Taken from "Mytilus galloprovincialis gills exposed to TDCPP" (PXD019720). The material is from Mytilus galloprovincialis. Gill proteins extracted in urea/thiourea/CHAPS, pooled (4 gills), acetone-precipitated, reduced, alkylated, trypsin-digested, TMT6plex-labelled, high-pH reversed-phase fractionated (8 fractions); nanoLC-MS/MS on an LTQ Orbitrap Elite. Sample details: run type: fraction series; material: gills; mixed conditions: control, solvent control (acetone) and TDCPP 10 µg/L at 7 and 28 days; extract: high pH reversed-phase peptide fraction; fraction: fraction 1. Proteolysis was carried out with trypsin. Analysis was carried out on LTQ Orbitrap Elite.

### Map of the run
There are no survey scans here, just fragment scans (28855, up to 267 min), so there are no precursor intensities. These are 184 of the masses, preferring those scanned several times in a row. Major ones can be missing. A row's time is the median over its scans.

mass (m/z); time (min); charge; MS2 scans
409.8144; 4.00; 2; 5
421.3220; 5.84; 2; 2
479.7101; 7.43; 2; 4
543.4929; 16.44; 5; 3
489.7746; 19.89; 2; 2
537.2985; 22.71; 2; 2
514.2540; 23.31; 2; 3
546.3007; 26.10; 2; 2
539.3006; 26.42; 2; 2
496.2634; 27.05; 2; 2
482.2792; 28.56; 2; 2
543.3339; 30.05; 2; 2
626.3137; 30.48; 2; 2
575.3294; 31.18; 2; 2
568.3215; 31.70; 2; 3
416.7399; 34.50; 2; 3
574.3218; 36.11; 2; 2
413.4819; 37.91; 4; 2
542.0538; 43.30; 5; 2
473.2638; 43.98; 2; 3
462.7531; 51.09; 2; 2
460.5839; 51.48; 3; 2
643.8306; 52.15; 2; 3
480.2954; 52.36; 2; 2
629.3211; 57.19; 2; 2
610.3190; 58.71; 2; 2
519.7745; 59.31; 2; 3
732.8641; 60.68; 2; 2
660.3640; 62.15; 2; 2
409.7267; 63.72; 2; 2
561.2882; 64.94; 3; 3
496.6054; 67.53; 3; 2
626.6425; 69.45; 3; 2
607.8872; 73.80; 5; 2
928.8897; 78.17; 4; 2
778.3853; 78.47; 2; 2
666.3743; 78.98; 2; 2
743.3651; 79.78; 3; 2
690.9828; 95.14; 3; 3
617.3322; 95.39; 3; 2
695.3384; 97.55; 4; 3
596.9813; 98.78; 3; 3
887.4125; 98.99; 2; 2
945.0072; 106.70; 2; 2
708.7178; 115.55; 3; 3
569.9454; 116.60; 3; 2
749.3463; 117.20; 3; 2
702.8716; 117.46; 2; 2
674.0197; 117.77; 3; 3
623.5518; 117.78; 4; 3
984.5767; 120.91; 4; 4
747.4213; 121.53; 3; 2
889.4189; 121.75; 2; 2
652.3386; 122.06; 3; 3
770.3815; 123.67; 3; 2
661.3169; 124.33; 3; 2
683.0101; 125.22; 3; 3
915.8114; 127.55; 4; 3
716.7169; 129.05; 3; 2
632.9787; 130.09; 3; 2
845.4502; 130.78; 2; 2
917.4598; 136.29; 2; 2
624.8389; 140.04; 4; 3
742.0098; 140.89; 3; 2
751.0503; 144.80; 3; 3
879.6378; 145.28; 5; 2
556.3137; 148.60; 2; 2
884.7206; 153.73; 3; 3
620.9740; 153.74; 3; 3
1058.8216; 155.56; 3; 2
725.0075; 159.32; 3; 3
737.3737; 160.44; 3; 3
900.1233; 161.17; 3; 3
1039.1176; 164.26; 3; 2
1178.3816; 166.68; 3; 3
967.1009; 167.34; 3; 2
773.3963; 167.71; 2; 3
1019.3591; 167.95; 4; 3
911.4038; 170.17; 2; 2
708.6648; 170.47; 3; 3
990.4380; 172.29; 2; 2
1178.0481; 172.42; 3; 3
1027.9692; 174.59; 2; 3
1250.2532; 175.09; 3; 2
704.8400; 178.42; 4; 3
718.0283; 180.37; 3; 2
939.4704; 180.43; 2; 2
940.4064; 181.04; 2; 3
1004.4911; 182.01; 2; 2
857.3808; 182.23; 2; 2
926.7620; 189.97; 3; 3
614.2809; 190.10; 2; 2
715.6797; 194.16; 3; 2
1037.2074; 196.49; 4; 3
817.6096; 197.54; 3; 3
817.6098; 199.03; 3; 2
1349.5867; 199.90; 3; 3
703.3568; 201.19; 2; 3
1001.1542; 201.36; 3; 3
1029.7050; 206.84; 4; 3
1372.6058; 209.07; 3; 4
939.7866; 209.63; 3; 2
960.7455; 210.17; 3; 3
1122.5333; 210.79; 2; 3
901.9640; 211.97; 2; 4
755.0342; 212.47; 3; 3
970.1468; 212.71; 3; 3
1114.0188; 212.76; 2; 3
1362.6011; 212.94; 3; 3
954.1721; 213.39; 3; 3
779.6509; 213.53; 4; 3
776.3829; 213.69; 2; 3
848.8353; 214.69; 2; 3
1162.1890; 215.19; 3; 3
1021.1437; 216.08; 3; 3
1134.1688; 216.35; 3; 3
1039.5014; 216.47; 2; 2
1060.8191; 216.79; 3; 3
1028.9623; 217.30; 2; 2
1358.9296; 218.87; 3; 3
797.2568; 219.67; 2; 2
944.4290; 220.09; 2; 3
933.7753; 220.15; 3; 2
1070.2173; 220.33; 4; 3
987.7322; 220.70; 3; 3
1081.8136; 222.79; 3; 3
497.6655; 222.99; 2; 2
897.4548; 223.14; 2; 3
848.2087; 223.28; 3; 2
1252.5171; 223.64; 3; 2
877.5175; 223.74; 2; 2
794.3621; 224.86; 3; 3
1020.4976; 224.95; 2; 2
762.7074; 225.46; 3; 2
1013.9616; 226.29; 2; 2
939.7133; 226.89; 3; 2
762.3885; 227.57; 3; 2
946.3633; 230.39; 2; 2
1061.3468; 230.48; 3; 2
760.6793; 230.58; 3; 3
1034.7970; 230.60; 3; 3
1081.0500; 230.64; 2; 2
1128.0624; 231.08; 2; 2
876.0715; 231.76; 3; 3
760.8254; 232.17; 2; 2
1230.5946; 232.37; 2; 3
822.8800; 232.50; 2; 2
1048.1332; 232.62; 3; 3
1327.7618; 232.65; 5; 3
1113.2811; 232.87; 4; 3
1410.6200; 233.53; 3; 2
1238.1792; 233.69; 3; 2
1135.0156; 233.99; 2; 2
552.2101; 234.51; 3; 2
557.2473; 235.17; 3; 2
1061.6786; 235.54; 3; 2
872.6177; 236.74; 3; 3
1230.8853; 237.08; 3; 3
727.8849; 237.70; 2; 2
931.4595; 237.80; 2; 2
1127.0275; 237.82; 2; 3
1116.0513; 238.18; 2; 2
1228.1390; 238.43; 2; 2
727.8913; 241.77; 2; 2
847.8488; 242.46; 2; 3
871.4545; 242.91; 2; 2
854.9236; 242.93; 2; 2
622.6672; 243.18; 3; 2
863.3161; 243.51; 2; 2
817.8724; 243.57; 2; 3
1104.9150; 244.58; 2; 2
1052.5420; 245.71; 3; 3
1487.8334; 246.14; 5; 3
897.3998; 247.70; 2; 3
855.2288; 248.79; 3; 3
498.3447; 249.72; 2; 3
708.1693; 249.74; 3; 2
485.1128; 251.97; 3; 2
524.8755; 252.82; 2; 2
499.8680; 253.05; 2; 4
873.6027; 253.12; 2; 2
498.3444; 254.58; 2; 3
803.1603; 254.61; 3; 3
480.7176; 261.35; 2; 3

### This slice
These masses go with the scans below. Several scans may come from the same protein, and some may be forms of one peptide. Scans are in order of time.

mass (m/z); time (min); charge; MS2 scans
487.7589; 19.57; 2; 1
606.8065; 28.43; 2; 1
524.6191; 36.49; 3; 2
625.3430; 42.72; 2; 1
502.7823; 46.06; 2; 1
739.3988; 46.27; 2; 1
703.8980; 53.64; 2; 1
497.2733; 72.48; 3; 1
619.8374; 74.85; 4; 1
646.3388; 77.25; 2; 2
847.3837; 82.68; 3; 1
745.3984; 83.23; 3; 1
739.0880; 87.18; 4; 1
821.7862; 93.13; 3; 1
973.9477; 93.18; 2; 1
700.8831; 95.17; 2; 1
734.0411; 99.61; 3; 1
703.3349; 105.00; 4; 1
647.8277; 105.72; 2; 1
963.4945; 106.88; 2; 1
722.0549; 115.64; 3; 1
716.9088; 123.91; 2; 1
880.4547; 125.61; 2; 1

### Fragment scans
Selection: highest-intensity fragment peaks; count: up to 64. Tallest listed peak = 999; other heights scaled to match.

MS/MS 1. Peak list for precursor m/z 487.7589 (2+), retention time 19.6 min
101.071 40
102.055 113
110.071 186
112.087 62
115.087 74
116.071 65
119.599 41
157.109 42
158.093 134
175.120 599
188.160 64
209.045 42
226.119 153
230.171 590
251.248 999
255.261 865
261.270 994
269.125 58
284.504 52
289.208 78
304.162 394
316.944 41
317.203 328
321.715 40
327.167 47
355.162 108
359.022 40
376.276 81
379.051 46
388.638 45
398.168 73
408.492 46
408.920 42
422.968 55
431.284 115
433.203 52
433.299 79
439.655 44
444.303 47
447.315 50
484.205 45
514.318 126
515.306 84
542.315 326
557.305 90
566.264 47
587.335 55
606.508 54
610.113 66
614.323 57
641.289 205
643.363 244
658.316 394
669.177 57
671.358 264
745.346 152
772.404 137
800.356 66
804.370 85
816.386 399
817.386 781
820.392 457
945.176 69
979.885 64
Assignment: no peptide assigned

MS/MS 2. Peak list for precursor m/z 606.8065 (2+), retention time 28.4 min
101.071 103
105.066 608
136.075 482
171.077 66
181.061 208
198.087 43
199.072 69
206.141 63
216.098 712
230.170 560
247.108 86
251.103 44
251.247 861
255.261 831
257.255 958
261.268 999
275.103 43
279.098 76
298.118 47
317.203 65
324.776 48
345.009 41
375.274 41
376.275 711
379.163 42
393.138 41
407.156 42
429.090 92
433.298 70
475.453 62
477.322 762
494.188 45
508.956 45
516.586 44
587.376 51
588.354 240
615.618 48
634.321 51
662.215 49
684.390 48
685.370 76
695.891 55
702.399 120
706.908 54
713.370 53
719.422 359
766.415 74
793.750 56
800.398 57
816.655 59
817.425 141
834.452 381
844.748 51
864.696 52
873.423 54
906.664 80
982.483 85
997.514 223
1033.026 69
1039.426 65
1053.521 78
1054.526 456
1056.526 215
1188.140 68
Assignment: SQYDNQTK[+229.1629], probability 0.99
From: Ribosome-binding protein 1 (MGAL_10B058790, A0A8B6D0G8)
Identified fragments:
101.07 → Imm-Q
136.08 → Imm-Y
198.09 → b2-H2O
199.07 → b2-NH3
216.10 → b2
230.17 → tag ion
376.28 → y1
379.16 → b3
393.14 → int(YDN)
407.16 → int(QYD)
477.32 → y2
494.19 → b4
587.38 → y3-H2O
588.35 → y3-NH3
702.40 → y4-NH3
719.42 → y4
817.43 → y5-NH3
834.45 → y5
997.51 → y6

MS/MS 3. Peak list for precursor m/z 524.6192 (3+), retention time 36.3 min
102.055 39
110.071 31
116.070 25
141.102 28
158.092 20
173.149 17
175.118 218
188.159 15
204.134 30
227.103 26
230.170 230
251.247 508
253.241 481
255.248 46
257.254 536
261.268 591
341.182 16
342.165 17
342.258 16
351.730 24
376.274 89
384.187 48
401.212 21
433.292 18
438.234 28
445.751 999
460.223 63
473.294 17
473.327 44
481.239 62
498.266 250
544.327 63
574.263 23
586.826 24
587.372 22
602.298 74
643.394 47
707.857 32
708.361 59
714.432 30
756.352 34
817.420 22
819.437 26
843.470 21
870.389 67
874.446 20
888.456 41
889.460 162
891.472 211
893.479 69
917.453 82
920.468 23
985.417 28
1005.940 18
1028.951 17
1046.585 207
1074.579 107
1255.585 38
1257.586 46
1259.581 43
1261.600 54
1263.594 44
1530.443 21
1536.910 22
Assignment: [+229.1629]-K[+229.1629]DNEEPPER, probability 0.90
From: EF-hand domain-containing protein (MGAL_10B007639, A0A8B6D2T9)
Identified fragments:
102.06 → Imm-E
158.09 → y1-NH3
175.12 → y1
230.17 → tag ion
351.73 → b2++
384.19 → y3-NH3
401.21 → y3
481.24 → y4-NH3
498.27 → y4
756.35 → y6
870.39 → y7
985.42 → y8
1046.59 → a5
1074.58 → b5

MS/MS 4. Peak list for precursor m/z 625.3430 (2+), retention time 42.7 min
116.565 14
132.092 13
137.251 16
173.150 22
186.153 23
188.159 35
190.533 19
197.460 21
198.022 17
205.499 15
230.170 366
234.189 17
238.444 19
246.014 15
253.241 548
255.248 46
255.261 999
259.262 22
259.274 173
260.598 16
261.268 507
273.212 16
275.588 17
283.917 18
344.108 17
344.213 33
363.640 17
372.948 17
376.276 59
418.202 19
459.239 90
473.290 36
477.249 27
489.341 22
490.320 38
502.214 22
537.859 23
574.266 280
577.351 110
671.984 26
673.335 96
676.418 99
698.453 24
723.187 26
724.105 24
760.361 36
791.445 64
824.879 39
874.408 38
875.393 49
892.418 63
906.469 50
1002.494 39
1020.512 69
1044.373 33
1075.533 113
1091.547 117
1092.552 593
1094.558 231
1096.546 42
Assignment: [+229.1629]-NDDVSNK[+229.1629], probability 0.99
From: Uncharacterized protein (MGAL_10B026612, A0A8B6GEI5)
Identified fragments:
230.17 → tag ion
344.21 → b1
376.28 → y1
459.24 → b2
473.29 → y2-NH3
490.32 → y2
574.27 → b3
577.35 → y3
673.34 → b4
676.42 → y4
760.36 → b5
791.45 → y5
874.41 → b6
906.47 → y6

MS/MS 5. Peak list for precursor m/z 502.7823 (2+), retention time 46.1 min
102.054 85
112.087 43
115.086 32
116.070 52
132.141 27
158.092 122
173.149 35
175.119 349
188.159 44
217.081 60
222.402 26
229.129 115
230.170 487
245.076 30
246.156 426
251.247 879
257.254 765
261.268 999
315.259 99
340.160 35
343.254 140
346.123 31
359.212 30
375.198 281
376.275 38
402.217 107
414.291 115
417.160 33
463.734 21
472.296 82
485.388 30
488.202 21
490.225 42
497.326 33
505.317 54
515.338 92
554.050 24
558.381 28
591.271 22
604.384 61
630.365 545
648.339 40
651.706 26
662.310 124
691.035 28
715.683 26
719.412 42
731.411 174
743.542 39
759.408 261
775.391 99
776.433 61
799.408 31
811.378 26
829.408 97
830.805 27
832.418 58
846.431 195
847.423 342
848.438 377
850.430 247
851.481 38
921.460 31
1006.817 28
Assignment: [+229.1629]-ISSP[+15.9949]EAR, probability 0.30; something else, probability 0.70
From: mitogen-activated protein kinase (V9P9M1), if the peptide is right
Identified fragments:
102.05 → Imm-E
112.09 → Imm-R-NH3
158.09 → y1-NH3
175.12 → y1
229.13 → y2-NH3
230.17 → tag ion
246.16 → y2
315.26 → a1
343.25 → b1
375.20 → y3
417.16 → int(SSP[+15.9949]E)
630.37 → b4
662.31 → y6
731.41 → a5
759.41 → b5

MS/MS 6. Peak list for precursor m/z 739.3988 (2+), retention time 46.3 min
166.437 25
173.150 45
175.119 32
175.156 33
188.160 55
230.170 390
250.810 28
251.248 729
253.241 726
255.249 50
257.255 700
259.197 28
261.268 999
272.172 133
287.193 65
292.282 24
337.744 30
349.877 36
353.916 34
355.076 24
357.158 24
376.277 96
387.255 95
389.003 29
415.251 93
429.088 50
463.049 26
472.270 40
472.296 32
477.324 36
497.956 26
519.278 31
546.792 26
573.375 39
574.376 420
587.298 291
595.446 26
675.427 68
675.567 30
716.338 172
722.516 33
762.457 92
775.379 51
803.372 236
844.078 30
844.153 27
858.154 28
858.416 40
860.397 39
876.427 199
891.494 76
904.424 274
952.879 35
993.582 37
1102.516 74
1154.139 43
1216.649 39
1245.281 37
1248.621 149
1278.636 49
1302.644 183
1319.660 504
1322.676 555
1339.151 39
Assignment: [+229.1629]-GQGDESTPTK[+229.1629], probability 0.99
From: Endonuclease/exonuclease/phosphatase domain-containing protein (MGAL_10B017030, A0A8B6C964)
Identified fragments:
230.17 → tag ion
259.20 → a1
287.19 → b1
376.28 → y1
387.26 → a2
415.25 → b2
472.27 → b3
477.32 → y2
574.38 → y3
587.30 → b4
675.43 → y4
716.34 → b5
762.46 → y5
775.38 → a6
803.37 → b6
876.43 → a7
891.49 → y6
904.42 → b7
1102.52 → b9

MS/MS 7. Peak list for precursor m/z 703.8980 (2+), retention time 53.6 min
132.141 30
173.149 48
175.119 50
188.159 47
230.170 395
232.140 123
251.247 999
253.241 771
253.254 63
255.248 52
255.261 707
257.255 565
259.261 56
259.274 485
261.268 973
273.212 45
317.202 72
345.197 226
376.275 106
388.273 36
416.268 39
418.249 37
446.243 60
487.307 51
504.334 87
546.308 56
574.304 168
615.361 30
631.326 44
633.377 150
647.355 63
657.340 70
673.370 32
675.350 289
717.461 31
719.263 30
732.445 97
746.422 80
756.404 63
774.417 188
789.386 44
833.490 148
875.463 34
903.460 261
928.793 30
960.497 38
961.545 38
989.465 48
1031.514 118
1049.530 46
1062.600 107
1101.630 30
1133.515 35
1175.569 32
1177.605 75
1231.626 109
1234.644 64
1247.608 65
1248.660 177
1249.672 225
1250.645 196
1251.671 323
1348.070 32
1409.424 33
Assignment: [+229.1629]-DTQTVEQK[+229.1629], probability 0.99
From: Ubiquitin-like domain-containing protein (MGAL_10B019503, A0A8B6FCP3)
Identified fragments:
230.17 → tag ion
317.20 → a1
345.20 → b1
376.28 → y1
418.25 → a2
446.24 → b2
487.31 → y2-NH3
504.33 → y2
546.31 → a3
574.30 → b3
615.36 → y3-H2O
633.38 → y3
647.36 → a4
657.34 → b4-H2O
675.35 → b4
732.45 → y4
746.42 → a5
756.40 → b5-H2O
774.42 → b5
833.49 → y5
875.46 → a6
903.46 → b6
961.55 → y6
1031.51 → b7
1062.60 → y7

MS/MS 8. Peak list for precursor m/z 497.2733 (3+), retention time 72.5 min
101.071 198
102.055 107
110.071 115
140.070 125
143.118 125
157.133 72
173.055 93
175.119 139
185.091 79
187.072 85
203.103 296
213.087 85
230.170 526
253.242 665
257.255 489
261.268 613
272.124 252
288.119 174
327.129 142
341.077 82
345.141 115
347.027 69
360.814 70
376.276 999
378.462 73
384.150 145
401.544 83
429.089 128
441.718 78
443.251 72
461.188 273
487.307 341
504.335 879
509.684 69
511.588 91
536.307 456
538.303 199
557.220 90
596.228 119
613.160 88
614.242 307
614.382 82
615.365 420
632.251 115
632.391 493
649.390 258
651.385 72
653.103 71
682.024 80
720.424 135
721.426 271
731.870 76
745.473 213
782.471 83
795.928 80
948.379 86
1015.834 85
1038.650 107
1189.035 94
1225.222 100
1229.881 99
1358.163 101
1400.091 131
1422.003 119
Assignment: TEGGTEGIIQQK[+229.1629], probability 0.99
From: SCO-spondin (MGAL_10B040589, A0A8B6DPQ0)
Identified fragments:
101.07 → Imm-Q
102.06 → Imm-E
203.10 → a2
213.09 → b2-H2O
230.17 → tag ion
288.12 → b3
327.13 → b4-H2O
345.14 → b4
376.28 → y1
487.31 → y2-NH3
504.34 → y2
557.22 → b6-H2O
614.24 → b7-H2O
614.38 → y3-H2O
615.37 → y3-NH3
632.25 → b7
632.39 → y3
745.47 → y4

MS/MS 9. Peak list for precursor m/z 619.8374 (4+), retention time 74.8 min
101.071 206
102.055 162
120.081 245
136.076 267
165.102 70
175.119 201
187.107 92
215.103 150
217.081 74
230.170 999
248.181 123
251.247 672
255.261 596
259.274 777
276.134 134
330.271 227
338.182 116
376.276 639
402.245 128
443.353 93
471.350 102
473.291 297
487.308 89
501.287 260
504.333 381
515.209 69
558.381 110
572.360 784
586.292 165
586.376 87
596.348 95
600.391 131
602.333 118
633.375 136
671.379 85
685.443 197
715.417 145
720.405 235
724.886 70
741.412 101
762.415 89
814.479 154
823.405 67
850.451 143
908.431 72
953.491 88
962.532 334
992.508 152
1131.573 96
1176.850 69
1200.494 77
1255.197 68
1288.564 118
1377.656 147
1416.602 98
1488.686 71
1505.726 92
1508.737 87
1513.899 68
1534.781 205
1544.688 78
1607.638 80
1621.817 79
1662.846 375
Assignment: VDK[+229.1629]LEQSEAVRTEEEQK[+229.1629], probability 0.99
From: Clathrin heavy chain (MGAL_10B026917, A0A8B6GYC9)
Identified fragments:
101.07 → Imm-Q
102.06 → Imm-E
187.11 → a2
215.10 → b2
230.17 → tag ion
376.28 → y1
487.31 → y2-NH3
504.33 → y2
572.36 → b3
586.38 → int(DK[+229.1629]L)
600.39 → int(K[+229.1629]LE)
633.38 → y3
685.44 → b4
715.42 → int(DK[+229.1629]LE)
762.42 → y4
814.48 → b5
992.51 → y6
1131.57 → y7-NH3
1534.78 → y11
1662.85 → y12

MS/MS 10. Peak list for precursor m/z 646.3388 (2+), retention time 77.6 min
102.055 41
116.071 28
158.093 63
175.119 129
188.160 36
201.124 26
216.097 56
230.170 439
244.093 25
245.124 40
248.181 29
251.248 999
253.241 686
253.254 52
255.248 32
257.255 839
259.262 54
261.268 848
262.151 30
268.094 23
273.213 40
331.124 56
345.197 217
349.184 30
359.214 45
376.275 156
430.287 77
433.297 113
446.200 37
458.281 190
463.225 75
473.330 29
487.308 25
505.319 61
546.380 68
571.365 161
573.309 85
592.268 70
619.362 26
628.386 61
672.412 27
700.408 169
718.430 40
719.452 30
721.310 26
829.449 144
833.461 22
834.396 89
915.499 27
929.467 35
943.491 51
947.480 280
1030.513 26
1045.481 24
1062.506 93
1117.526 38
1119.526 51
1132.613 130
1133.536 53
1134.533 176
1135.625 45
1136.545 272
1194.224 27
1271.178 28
Assignment: [+229.1629]-DILEENSSR, probability 0.99
From: DUF4795 domain-containing protein (MGAL_10B048926, A0A8B6G5T3)
Identified fragments:
102.06 → Imm-E
158.09 → y1-NH3
175.12 → y1
230.17 → tag ion
245.12 → y2-NH3
262.15 → y2
331.12 → int(ENS)
345.20 → b1
349.18 → y3
430.29 → a2
446.20 → y4-NH3
458.28 → b2
463.23 → y4
571.37 → b3
592.27 → y5
672.41 → a4
700.41 → b4
721.31 → y6
829.45 → b5
834.40 → y7
915.50 → a6
929.47 → y8-H2O
943.49 → b6
947.48 → y8

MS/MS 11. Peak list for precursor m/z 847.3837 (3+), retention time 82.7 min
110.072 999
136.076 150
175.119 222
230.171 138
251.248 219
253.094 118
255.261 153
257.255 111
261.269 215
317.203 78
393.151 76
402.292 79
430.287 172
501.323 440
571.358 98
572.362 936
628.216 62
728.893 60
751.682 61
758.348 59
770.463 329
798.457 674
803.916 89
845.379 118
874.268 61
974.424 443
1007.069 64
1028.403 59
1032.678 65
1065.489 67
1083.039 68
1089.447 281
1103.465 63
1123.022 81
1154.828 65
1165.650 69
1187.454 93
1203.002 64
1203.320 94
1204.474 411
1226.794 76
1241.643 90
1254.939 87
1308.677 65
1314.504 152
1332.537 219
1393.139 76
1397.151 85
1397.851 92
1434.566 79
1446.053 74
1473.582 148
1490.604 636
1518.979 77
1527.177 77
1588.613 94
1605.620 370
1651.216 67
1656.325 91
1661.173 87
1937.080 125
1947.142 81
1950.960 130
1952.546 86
Assignment: [+229.1629]-SLAAPEHDGTQDDESYQYER, probability 0.99
From: BTB domain-containing protein (MGAL_10B010197, A0A8B6E325)
Identified fragments:
110.07 → Imm-H
136.08 → Imm-Y
175.12 → y1
230.17 → tag ion
253.09 → int(HD)
317.20 → b1
402.29 → a2
430.29 → b2
501.32 → b3
572.36 → b4
758.35 → y5
770.46 → a6
798.46 → b6
845.38 → y6
974.42 → y7
1089.45 → y8
1103.47 → y19-H2O++
1187.45 → y9-NH3
1204.47 → y9
1332.54 → y10
1473.58 → y12-NH3
1490.60 → y12
1588.61 → y13-NH3
1605.62 → y13

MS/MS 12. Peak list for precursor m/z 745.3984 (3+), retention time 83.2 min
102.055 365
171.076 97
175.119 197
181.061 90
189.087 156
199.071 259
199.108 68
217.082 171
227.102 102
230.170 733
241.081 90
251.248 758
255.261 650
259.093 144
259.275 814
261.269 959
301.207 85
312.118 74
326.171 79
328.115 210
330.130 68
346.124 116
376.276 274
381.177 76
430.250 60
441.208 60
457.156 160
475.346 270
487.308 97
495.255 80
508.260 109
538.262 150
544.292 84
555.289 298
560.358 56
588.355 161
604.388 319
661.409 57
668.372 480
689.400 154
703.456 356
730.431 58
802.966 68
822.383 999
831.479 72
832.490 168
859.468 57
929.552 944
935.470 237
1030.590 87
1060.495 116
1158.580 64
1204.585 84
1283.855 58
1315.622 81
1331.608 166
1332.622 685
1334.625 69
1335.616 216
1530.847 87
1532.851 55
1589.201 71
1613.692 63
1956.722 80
Assignment: ESEEAATEK[+229.1629]TPEVEVK[+229.1629], probability 0.99
From: Endonuclease/exonuclease/phosphatase domain-containing protein (MGAL_10B017030, A0A8B6C964)
Identified fragments:
102.06 → a1
189.09 → a2
199.07 → b2-H2O
217.08 → b2
230.17 → tag ion
312.12 → int(EEA-H2O)
326.17 → int(PEV)
328.12 → b3-H2O
330.13 → int(EEA)
346.12 → b3
376.28 → y1
457.16 → b4-H2O
475.35 → y2
588.36 → int(TEK[+229.1629])
604.39 → y3
689.40 → int(TEK[+229.1629]T)
703.46 → y4
832.49 → y5
929.55 → y6
1030.59 → y7
1204.59 → b9

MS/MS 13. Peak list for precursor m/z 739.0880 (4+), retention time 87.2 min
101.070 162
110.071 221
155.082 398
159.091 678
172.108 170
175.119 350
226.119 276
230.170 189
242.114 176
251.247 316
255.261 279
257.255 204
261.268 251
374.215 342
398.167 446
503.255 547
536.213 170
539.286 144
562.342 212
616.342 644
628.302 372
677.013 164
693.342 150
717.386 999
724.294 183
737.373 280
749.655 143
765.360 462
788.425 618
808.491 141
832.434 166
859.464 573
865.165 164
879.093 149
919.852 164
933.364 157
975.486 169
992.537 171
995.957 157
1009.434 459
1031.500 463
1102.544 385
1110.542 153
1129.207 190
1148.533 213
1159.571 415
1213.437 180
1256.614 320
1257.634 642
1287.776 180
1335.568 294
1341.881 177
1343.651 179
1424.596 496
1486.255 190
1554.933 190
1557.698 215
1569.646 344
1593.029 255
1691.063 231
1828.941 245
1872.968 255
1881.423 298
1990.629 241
Assignment: TDRTPGHEDATQDWSPGAGDAATLEAQR, probability 0.99
From: Erythrocyte membrane protein band 4.1 (MGAL_10B088101, A0A8B6FT17)
Identified fragments:
101.07 → Imm-Q
110.07 → Imm-H
155.08 → int(PG)
159.09 → Imm-W
175.12 → y1
226.12 → int(PGA)
242.11 → int(SPG)
374.22 → y3
398.17 → int(PGAGD)
503.26 → y4
616.34 → y5
628.30 → b6
717.39 → y6
765.36 → b7
788.43 → y7
859.46 → y8
1009.43 → b9
1031.50 → y10
1102.54 → y11
1159.57 → y12
1256.61 → y13
1343.65 → y14
1424.60 → b13

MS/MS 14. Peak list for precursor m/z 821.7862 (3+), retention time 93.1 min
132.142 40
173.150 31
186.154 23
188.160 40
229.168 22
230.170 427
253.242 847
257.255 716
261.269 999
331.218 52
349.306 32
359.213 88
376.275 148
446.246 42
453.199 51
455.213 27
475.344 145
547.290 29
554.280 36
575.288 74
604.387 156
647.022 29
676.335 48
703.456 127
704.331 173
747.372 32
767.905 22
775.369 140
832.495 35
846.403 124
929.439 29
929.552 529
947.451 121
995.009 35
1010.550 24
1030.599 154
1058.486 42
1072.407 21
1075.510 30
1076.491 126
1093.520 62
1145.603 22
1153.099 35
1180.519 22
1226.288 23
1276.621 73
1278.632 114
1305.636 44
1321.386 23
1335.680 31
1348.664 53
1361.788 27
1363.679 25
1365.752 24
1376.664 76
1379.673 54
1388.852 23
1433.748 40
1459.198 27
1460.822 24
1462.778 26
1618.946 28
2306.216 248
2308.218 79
Compared with scan 12, this peptide measures about 229.16 Da heavier. Recurring here: scan 12's y1, y2, y3, y4, y5, y6 and y7. Shifted by that mass: that scan's b2 to 446.25, b3 to 575.29, b9 to 1433.75.
Assignment: [+229.1629]-ESEEAATEK[+229.1629]TPEVEVK[+229.1629], probability 0.99
From: Endonuclease/exonuclease/phosphatase domain-containing protein (MGAL_10B017030, A0A8B6C964)
Identified fragments:
230.17 → tag ion
331.22 → a1
359.21 → b1
376.28 → y1
446.25 → b2
455.21 → int(PEVE)
475.34 → y2
547.29 → a3
554.28 → int(PEVEV)
575.29 → b3
604.39 → y3
676.34 → a4
703.46 → y4
704.33 → b4
747.37 → a5
767.91 → b10++
775.37 → b5
832.50 → y5
846.40 → b6
929.44 → b7-H2O
929.55 → y6
947.45 → b7
995.01 → b14++
1030.60 → y7
1058.49 → b8-H2O
1076.49 → b8
1433.75 → b9

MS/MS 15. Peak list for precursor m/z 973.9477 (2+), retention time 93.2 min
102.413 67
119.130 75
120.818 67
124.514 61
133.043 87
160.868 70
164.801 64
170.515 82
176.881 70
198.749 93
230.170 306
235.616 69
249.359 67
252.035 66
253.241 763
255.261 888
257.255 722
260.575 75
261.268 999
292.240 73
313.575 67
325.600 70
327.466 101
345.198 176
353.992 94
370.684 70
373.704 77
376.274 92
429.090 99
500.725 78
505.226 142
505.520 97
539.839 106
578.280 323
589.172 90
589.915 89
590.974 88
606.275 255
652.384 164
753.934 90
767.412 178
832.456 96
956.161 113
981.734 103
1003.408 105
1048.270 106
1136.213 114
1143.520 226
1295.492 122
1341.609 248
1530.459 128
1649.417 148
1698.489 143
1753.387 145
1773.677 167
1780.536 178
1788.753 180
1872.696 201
Assignment: [+229.1629]-DC[+57.0215]TPTC[+57.0215]SEDEFK[+229.1629], probability 0.99
From: SCO-spondin (MGAL_10B040589, A0A8B6DPQ0)
Identified fragments:
133.04 → Imm-C(cam)
230.17 → tag ion
345.20 → b1
376.27 → y1
505.23 → b2
578.28 → a3
606.28 → b3
652.38 → y3
767.41 → y4
1143.52 → y7
1295.49 → b9
1341.61 → y9

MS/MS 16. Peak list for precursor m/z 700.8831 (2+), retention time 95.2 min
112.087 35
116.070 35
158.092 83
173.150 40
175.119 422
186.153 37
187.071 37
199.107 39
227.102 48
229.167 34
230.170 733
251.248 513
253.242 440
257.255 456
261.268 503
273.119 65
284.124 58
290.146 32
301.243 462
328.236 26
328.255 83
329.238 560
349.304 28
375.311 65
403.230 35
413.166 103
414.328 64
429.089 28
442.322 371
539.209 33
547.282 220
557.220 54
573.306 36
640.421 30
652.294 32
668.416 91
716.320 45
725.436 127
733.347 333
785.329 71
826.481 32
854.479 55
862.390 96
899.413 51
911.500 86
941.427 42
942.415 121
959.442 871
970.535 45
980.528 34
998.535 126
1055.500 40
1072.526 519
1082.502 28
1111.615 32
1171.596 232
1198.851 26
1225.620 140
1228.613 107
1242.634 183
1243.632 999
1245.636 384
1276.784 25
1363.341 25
Assignment: [+229.1629]-VLPEGEGSIDR, probability 0.99
From: Erythrocyte membrane protein band 4.1 (MGAL_10B088101, A0A8B6FT17)
Identified fragments:
112.09 → Imm-R-NH3
158.09 → y1-NH3
175.12 → y1
187.07 → int(EG)
199.11 → int(PE-CO)
227.10 → int(PE)
230.17 → tag ion
273.12 → y2-NH3
284.12 → int(PEG)
290.15 → y2
301.24 → a1
329.24 → b1
403.23 → y3
413.17 → int(PEGE)
414.33 → a2
442.32 → b2
547.28 → y5
557.22 → int(PEGEGS)
640.42 → a4
668.42 → b4
716.32 → y7-NH3
725.44 → b5
733.35 → y7
826.48 → a6
854.48 → b6
862.39 → y8
911.50 → b7
941.43 → y9-H2O
942.42 → y9-NH3
959.44 → y9
970.54 → a8
980.53 → b8-H2O
998.54 → b8
1055.50 → y10-NH3
1072.53 → y10
1111.62 → b9

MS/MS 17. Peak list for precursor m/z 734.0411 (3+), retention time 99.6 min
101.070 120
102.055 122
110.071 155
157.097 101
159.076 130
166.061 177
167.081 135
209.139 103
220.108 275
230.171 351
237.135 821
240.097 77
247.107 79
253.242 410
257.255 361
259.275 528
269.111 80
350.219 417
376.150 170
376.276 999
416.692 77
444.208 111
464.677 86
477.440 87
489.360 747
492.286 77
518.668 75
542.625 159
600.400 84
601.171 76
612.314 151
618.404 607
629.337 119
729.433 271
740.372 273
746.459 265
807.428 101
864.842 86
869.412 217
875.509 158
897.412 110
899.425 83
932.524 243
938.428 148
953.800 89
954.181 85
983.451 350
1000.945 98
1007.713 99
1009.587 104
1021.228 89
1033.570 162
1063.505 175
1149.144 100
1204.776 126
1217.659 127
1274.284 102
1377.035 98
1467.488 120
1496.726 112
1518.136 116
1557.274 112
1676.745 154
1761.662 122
Assignment: VHIFDQENPSTGEQELK[+229.1629], probability 0.99
From: SCO-spondin (MGAL_10B040589, A0A8B6DPQ0)
Identified fragments:
101.07 → Imm-Q
102.06 → Imm-E
110.07 → Imm-H
159.08 → int(TG)
209.14 → a2
230.17 → tag ion
237.14 → b2
350.22 → b3
376.28 → y1
489.36 → y2
612.31 → b5
618.40 → y3
729.43 → y4-NH3
740.37 → b6
746.46 → y4
869.41 → b7
875.51 → y5
932.52 → y6
983.45 → b8
1033.57 → y7
1217.66 → y9

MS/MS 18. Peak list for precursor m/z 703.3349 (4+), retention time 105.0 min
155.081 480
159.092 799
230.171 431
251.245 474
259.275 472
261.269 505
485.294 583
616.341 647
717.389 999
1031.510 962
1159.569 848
Relative to scan 13, the neutral mass is about 143.01 Da lighter. The peaks in common include that scan's y5, y6, y10 and y12. Shifted by that mass: that scan's b6 to 485.29 (b3 here).
Assignment: [+229.1629]-TPGHEDATQDWSPGAGDAATLEAQR, probability 0.60; something else, probability 0.40
From: Erythrocyte membrane protein band 4.1 (MGAL_10B088101, A0A8B6FT17), if the peptide is right
Identified fragments:
155.08 → int(PG)
159.09 → Imm-W
230.17 → tag ion
485.29 → b3
616.34 → y5
717.39 → y6
1031.51 → y10
1159.57 → y12

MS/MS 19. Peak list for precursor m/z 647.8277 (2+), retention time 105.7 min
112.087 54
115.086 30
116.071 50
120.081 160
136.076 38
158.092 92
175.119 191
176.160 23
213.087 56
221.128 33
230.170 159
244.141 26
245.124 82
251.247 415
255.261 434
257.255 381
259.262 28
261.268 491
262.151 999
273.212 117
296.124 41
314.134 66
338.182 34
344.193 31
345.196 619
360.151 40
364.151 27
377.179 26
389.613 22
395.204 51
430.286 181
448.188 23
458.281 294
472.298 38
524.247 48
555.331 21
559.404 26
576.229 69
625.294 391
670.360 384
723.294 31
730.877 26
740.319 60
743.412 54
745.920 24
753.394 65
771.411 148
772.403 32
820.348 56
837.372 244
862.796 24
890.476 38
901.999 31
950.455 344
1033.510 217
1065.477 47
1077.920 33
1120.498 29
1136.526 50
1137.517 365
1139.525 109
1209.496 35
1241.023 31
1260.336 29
Assignment: [+229.1629]-DLPDTFDSR, probability 0.99
From: Cathepsin B-like cysteine proteinase (MGAL_10B076451, A0A8B6DHE3)
Identified fragments:
112.09 → Imm-R-NH3
120.08 → Imm-F
158.09 → y1-NH3
175.12 → y1
213.09 → int(PD)
230.17 → tag ion
244.14 → y2-H2O
245.12 → y2-NH3
262.15 → y2
296.12 → int(PDT-H2O)
314.13 → int(PDT)
345.20 → b1
360.15 → y3-NH3
364.15 → int(DTF)
377.18 → y3
430.29 → a2
458.28 → b2
524.25 → y4
555.33 → b3
576.23 → int(PDTFD)
625.29 → y5
670.36 → b4
723.29 → y6-NH3
740.32 → y6
743.41 → a5
753.39 → b5-H2O
771.41 → b5
820.35 → y7-NH3
837.37 → y7
950.46 → y8
1033.51 → b7

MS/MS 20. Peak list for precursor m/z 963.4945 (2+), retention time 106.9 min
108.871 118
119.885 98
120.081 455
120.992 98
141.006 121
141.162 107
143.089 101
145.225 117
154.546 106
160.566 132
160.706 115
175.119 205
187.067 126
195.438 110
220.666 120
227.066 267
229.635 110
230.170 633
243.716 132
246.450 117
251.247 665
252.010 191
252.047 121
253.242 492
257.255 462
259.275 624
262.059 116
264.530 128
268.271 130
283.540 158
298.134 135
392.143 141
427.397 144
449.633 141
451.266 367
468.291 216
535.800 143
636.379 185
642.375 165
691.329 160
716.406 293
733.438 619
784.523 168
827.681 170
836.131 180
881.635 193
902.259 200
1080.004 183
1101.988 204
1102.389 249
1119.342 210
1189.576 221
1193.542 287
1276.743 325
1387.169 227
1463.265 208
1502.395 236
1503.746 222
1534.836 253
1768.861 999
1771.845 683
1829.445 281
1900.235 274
Assignment: [+42.0106]-SDFEEGEK[+229.1629]PPAPPVR, probability 0.90
From: non-specific serine/threonine protein kinase (MGAL_10B034159, A0A8B6E2E6)
Identified fragments:
120.08 → Imm-F
175.12 → y1
227.07 → b2-H2O
230.17 → tag ion
392.14 → b3
451.27 → y4-NH3
468.29 → y4
636.38 → y6
716.41 → y7-NH3
733.44 → y7
1193.54 → b8
1276.74 → y10
1534.84 → y12

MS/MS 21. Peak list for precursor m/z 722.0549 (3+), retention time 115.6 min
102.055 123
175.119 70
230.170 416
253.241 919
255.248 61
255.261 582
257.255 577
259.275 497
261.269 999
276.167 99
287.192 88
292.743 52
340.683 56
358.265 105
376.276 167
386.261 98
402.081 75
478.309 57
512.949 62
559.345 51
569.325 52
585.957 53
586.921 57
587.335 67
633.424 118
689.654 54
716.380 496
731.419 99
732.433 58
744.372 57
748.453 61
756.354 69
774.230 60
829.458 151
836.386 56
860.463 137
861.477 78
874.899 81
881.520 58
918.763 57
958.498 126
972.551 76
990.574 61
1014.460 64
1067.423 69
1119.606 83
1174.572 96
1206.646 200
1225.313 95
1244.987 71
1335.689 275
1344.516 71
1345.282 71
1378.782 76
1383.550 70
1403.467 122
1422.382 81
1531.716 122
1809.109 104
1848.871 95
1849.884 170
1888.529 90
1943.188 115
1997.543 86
Assignment: [+229.1629]-GVNSELESELEDTRK[+229.1629], probability 0.99
From: Calponin-homology (CH) domain-containing protein (MGAL_10B064526, A0A8B6E5J1)
Identified fragments:
102.06 → Imm-E
230.17 → tag ion
287.19 → b1
358.27 → a2
376.28 → y1
386.26 → b2
569.33 → b4-H2O
587.34 → b4
633.42 → y3
716.38 → b5
731.42 → y4-NH3
748.45 → y4
829.46 → b6
860.46 → y5-NH3
958.50 → b7
972.55 → y6-H2O
990.57 → y6
1119.61 → y7
1174.57 → b9
1206.65 → y8
1335.69 → y9
1531.72 → b12

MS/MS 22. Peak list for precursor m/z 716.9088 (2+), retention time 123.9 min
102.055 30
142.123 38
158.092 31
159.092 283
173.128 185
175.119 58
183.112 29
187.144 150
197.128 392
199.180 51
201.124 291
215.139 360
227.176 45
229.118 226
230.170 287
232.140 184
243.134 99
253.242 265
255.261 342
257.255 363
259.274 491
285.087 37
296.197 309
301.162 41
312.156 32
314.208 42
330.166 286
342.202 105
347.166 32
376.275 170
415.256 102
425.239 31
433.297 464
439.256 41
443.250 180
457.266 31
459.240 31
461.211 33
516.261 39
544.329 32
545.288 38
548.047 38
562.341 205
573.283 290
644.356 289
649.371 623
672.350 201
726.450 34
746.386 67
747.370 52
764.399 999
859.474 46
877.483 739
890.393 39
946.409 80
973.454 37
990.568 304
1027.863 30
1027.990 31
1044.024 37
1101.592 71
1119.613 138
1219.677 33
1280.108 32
Assignment: ITVELLDSEGK[+229.1629], probability 0.99
From: SCO-spondin (MGAL_10B040589, A0A8B6DPQ0)
Identified fragments:
102.06 → Imm-E
173.13 → int(TV-CO)
183.11 → int(TV-H2O)
187.14 → a2
197.13 → b2-H2O
199.18 → int(LL-CO)
201.12 → int(TV)
215.14 → b2
227.18 → int(LL)
229.12 → int(VE)
230.17 → tag ion
243.13 → int(EL)
296.20 → b3-H2O
312.16 → int(TVE-H2O)
314.21 → b3
330.17 → int(TVE)
342.20 → int(VEL)
376.28 → y1
415.26 → a4
425.24 → b4-H2O
433.30 → y2
443.25 → b4
544.33 → y3-H2O
562.34 → y3
649.37 → y4
746.39 → y5-H2O
747.37 → y5-NH3
764.40 → y5
859.47 → y6-H2O
877.48 → y6
990.57 → y7
1101.59 → y8-H2O
1119.61 → y8

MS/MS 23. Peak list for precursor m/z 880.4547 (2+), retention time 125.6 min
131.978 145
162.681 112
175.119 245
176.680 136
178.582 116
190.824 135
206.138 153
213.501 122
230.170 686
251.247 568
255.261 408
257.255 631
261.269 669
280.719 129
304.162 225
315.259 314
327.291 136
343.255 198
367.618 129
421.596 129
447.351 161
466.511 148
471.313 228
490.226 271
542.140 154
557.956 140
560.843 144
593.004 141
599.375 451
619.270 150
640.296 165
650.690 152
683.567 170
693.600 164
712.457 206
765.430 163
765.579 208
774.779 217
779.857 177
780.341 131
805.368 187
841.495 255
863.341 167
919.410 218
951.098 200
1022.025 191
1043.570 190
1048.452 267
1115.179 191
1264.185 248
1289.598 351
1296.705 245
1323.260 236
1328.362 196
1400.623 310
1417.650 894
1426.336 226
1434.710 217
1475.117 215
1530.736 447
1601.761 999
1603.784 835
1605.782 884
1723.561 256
Assignment: [+229.1629]-LQQLENSVEGEER, probability 0.99
From: Ribosome-binding protein 1 (MGAL_10B058790, A0A8B6D0G8)
Identified fragments:
175.12 → y1
230.17 → tag ion
304.16 → y2
315.26 → a1
343.26 → b1
471.31 → b2
490.23 → y4
599.38 → b3
619.27 → y5
712.46 → b4
805.37 → y7
841.50 → b5
919.41 → y8
1048.45 → y9
1289.60 → y11
1400.62 → y12-NH3
1417.65 → y12

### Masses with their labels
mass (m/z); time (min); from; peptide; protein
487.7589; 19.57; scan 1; no label; -
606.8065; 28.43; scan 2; SQYDNQTK[+229.1629]; Ribosome-binding protein 1 (A0A8B6D0G8)
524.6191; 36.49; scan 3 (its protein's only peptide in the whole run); [+229.1629]-K[+229.1629]DNEEPPER; EF-hand domain-containing protein (A0A8B6D2T9) (rests on one peptide)
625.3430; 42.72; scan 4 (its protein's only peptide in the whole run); [+229.1629]-NDDVSNK[+229.1629]; Uncharacterized protein (A0A8B6GEI5) (rests on one peptide)
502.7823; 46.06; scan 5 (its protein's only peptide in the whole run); [+229.1629]-ISSP[+15.9949]EAR (only a guess); mitogen-activated protein kinase (V9P9M1), if the peptide is right (rests on one peptide)
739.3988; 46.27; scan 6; [+229.1629]-GQGDESTPTK[+229.1629]; Endonuclease/exonuclease/phosphatase domain-containing protein (A0A8B6C964)
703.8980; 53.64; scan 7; [+229.1629]-DTQTVEQK[+229.1629]; Ubiquitin-like domain-containing protein (A0A8B6FCP3)
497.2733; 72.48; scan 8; TEGGTEGIIQQK[+229.1629]; SCO-spondin (A0A8B6DPQ0)
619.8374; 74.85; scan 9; VDK[+229.1629]LEQSEAVRTEEEQK[+229.1629]; Clathrin heavy chain (A0A8B6GYC9)
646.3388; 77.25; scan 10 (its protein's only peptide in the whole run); [+229.1629]-DILEENSSR; DUF4795 domain-containing protein (A0A8B6G5T3) (rests on one peptide)
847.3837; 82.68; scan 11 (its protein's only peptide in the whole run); [+229.1629]-SLAAPEHDGTQDDESYQYER; BTB domain-containing protein (A0A8B6E325) (rests on one peptide)
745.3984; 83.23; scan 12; ESEEAATEK[+229.1629]TPEVEVK[+229.1629]; Endonuclease/exonuclease/phosphatase domain-containing protein (A0A8B6C964)
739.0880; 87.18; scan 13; TDRTPGHEDATQDWSPGAGDAATLEAQR; Erythrocyte membrane protein band 4.1 (A0A8B6FT17)
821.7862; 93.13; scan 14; [+229.1629]-ESEEAATEK[+229.1629]TPEVEVK[+229.1629]; Endonuclease/exonuclease/phosphatase domain-containing protein (A0A8B6C964)
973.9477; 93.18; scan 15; [+229.1629]-DC[+57.0215]TPTC[+57.0215]SEDEFK[+229.1629]; SCO-spondin (A0A8B6DPQ0)
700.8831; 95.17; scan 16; [+229.1629]-VLPEGEGSIDR; Erythrocyte membrane protein band 4.1 (A0A8B6FT17)
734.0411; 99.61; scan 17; VHIFDQENPSTGEQELK[+229.1629]; SCO-spondin (A0A8B6DPQ0)
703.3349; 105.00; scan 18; [+229.1629]-TPGHEDATQDWSPGAGDAATLEAQR (uncertain); Erythrocyte membrane protein band 4.1 (A0A8B6FT17), if the peptide is right
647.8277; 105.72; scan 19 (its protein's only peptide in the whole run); [+229.1629]-DLPDTFDSR; Cathepsin B-like cysteine proteinase (A0A8B6DHE3) (rests on one peptide)
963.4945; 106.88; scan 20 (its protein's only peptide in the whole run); [+42.0106]-SDFEEGEK[+229.1629]PPAPPVR; non-specific serine/threonine protein kinase (A0A8B6E2E6) (rests on one peptide)
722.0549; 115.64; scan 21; [+229.1629]-GVNSELESELEDTRK[+229.1629]; Calponin-homology (CH) domain-containing protein (A0A8B6E5J1)
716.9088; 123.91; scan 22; ITVELLDSEGK[+229.1629]; SCO-spondin (A0A8B6DPQ0)
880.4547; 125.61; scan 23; [+229.1629]-LQQLENSVEGEER; Ribosome-binding protein 1 (A0A8B6D0G8)

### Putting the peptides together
- Scans 2 and 23: 2 peptides of Ribosome-binding protein 1 (MGAL_10B058790, A0A8B6D0G8). These scans cover residues 372-379 and 540-552 of its 739 residues.
- Scans 6, 12 and 14: 2 peptides of Endonuclease/exonuclease/phosphatase domain-containing protein (MGAL_10B017030, A0A8B6C964). These scans cover residues 71-80 and 247-262 of its 994 residues.
- Scans 8, 15, 17 and 22: 4 peptides of SCO-spondin (MGAL_10B040589, A0A8B6DPQ0). These scans cover residues 211-222, 678-694, 1536-1547 and 3713-3723 of its 4032 residues.
- Scans 13 and 16: 2 peptides of Erythrocyte membrane protein band 4.1 (MGAL_10B088101, A0A8B6FT17). These scans cover residues 594-621 and 874-884 of its 1012 residues. Scan 18 may belong here too.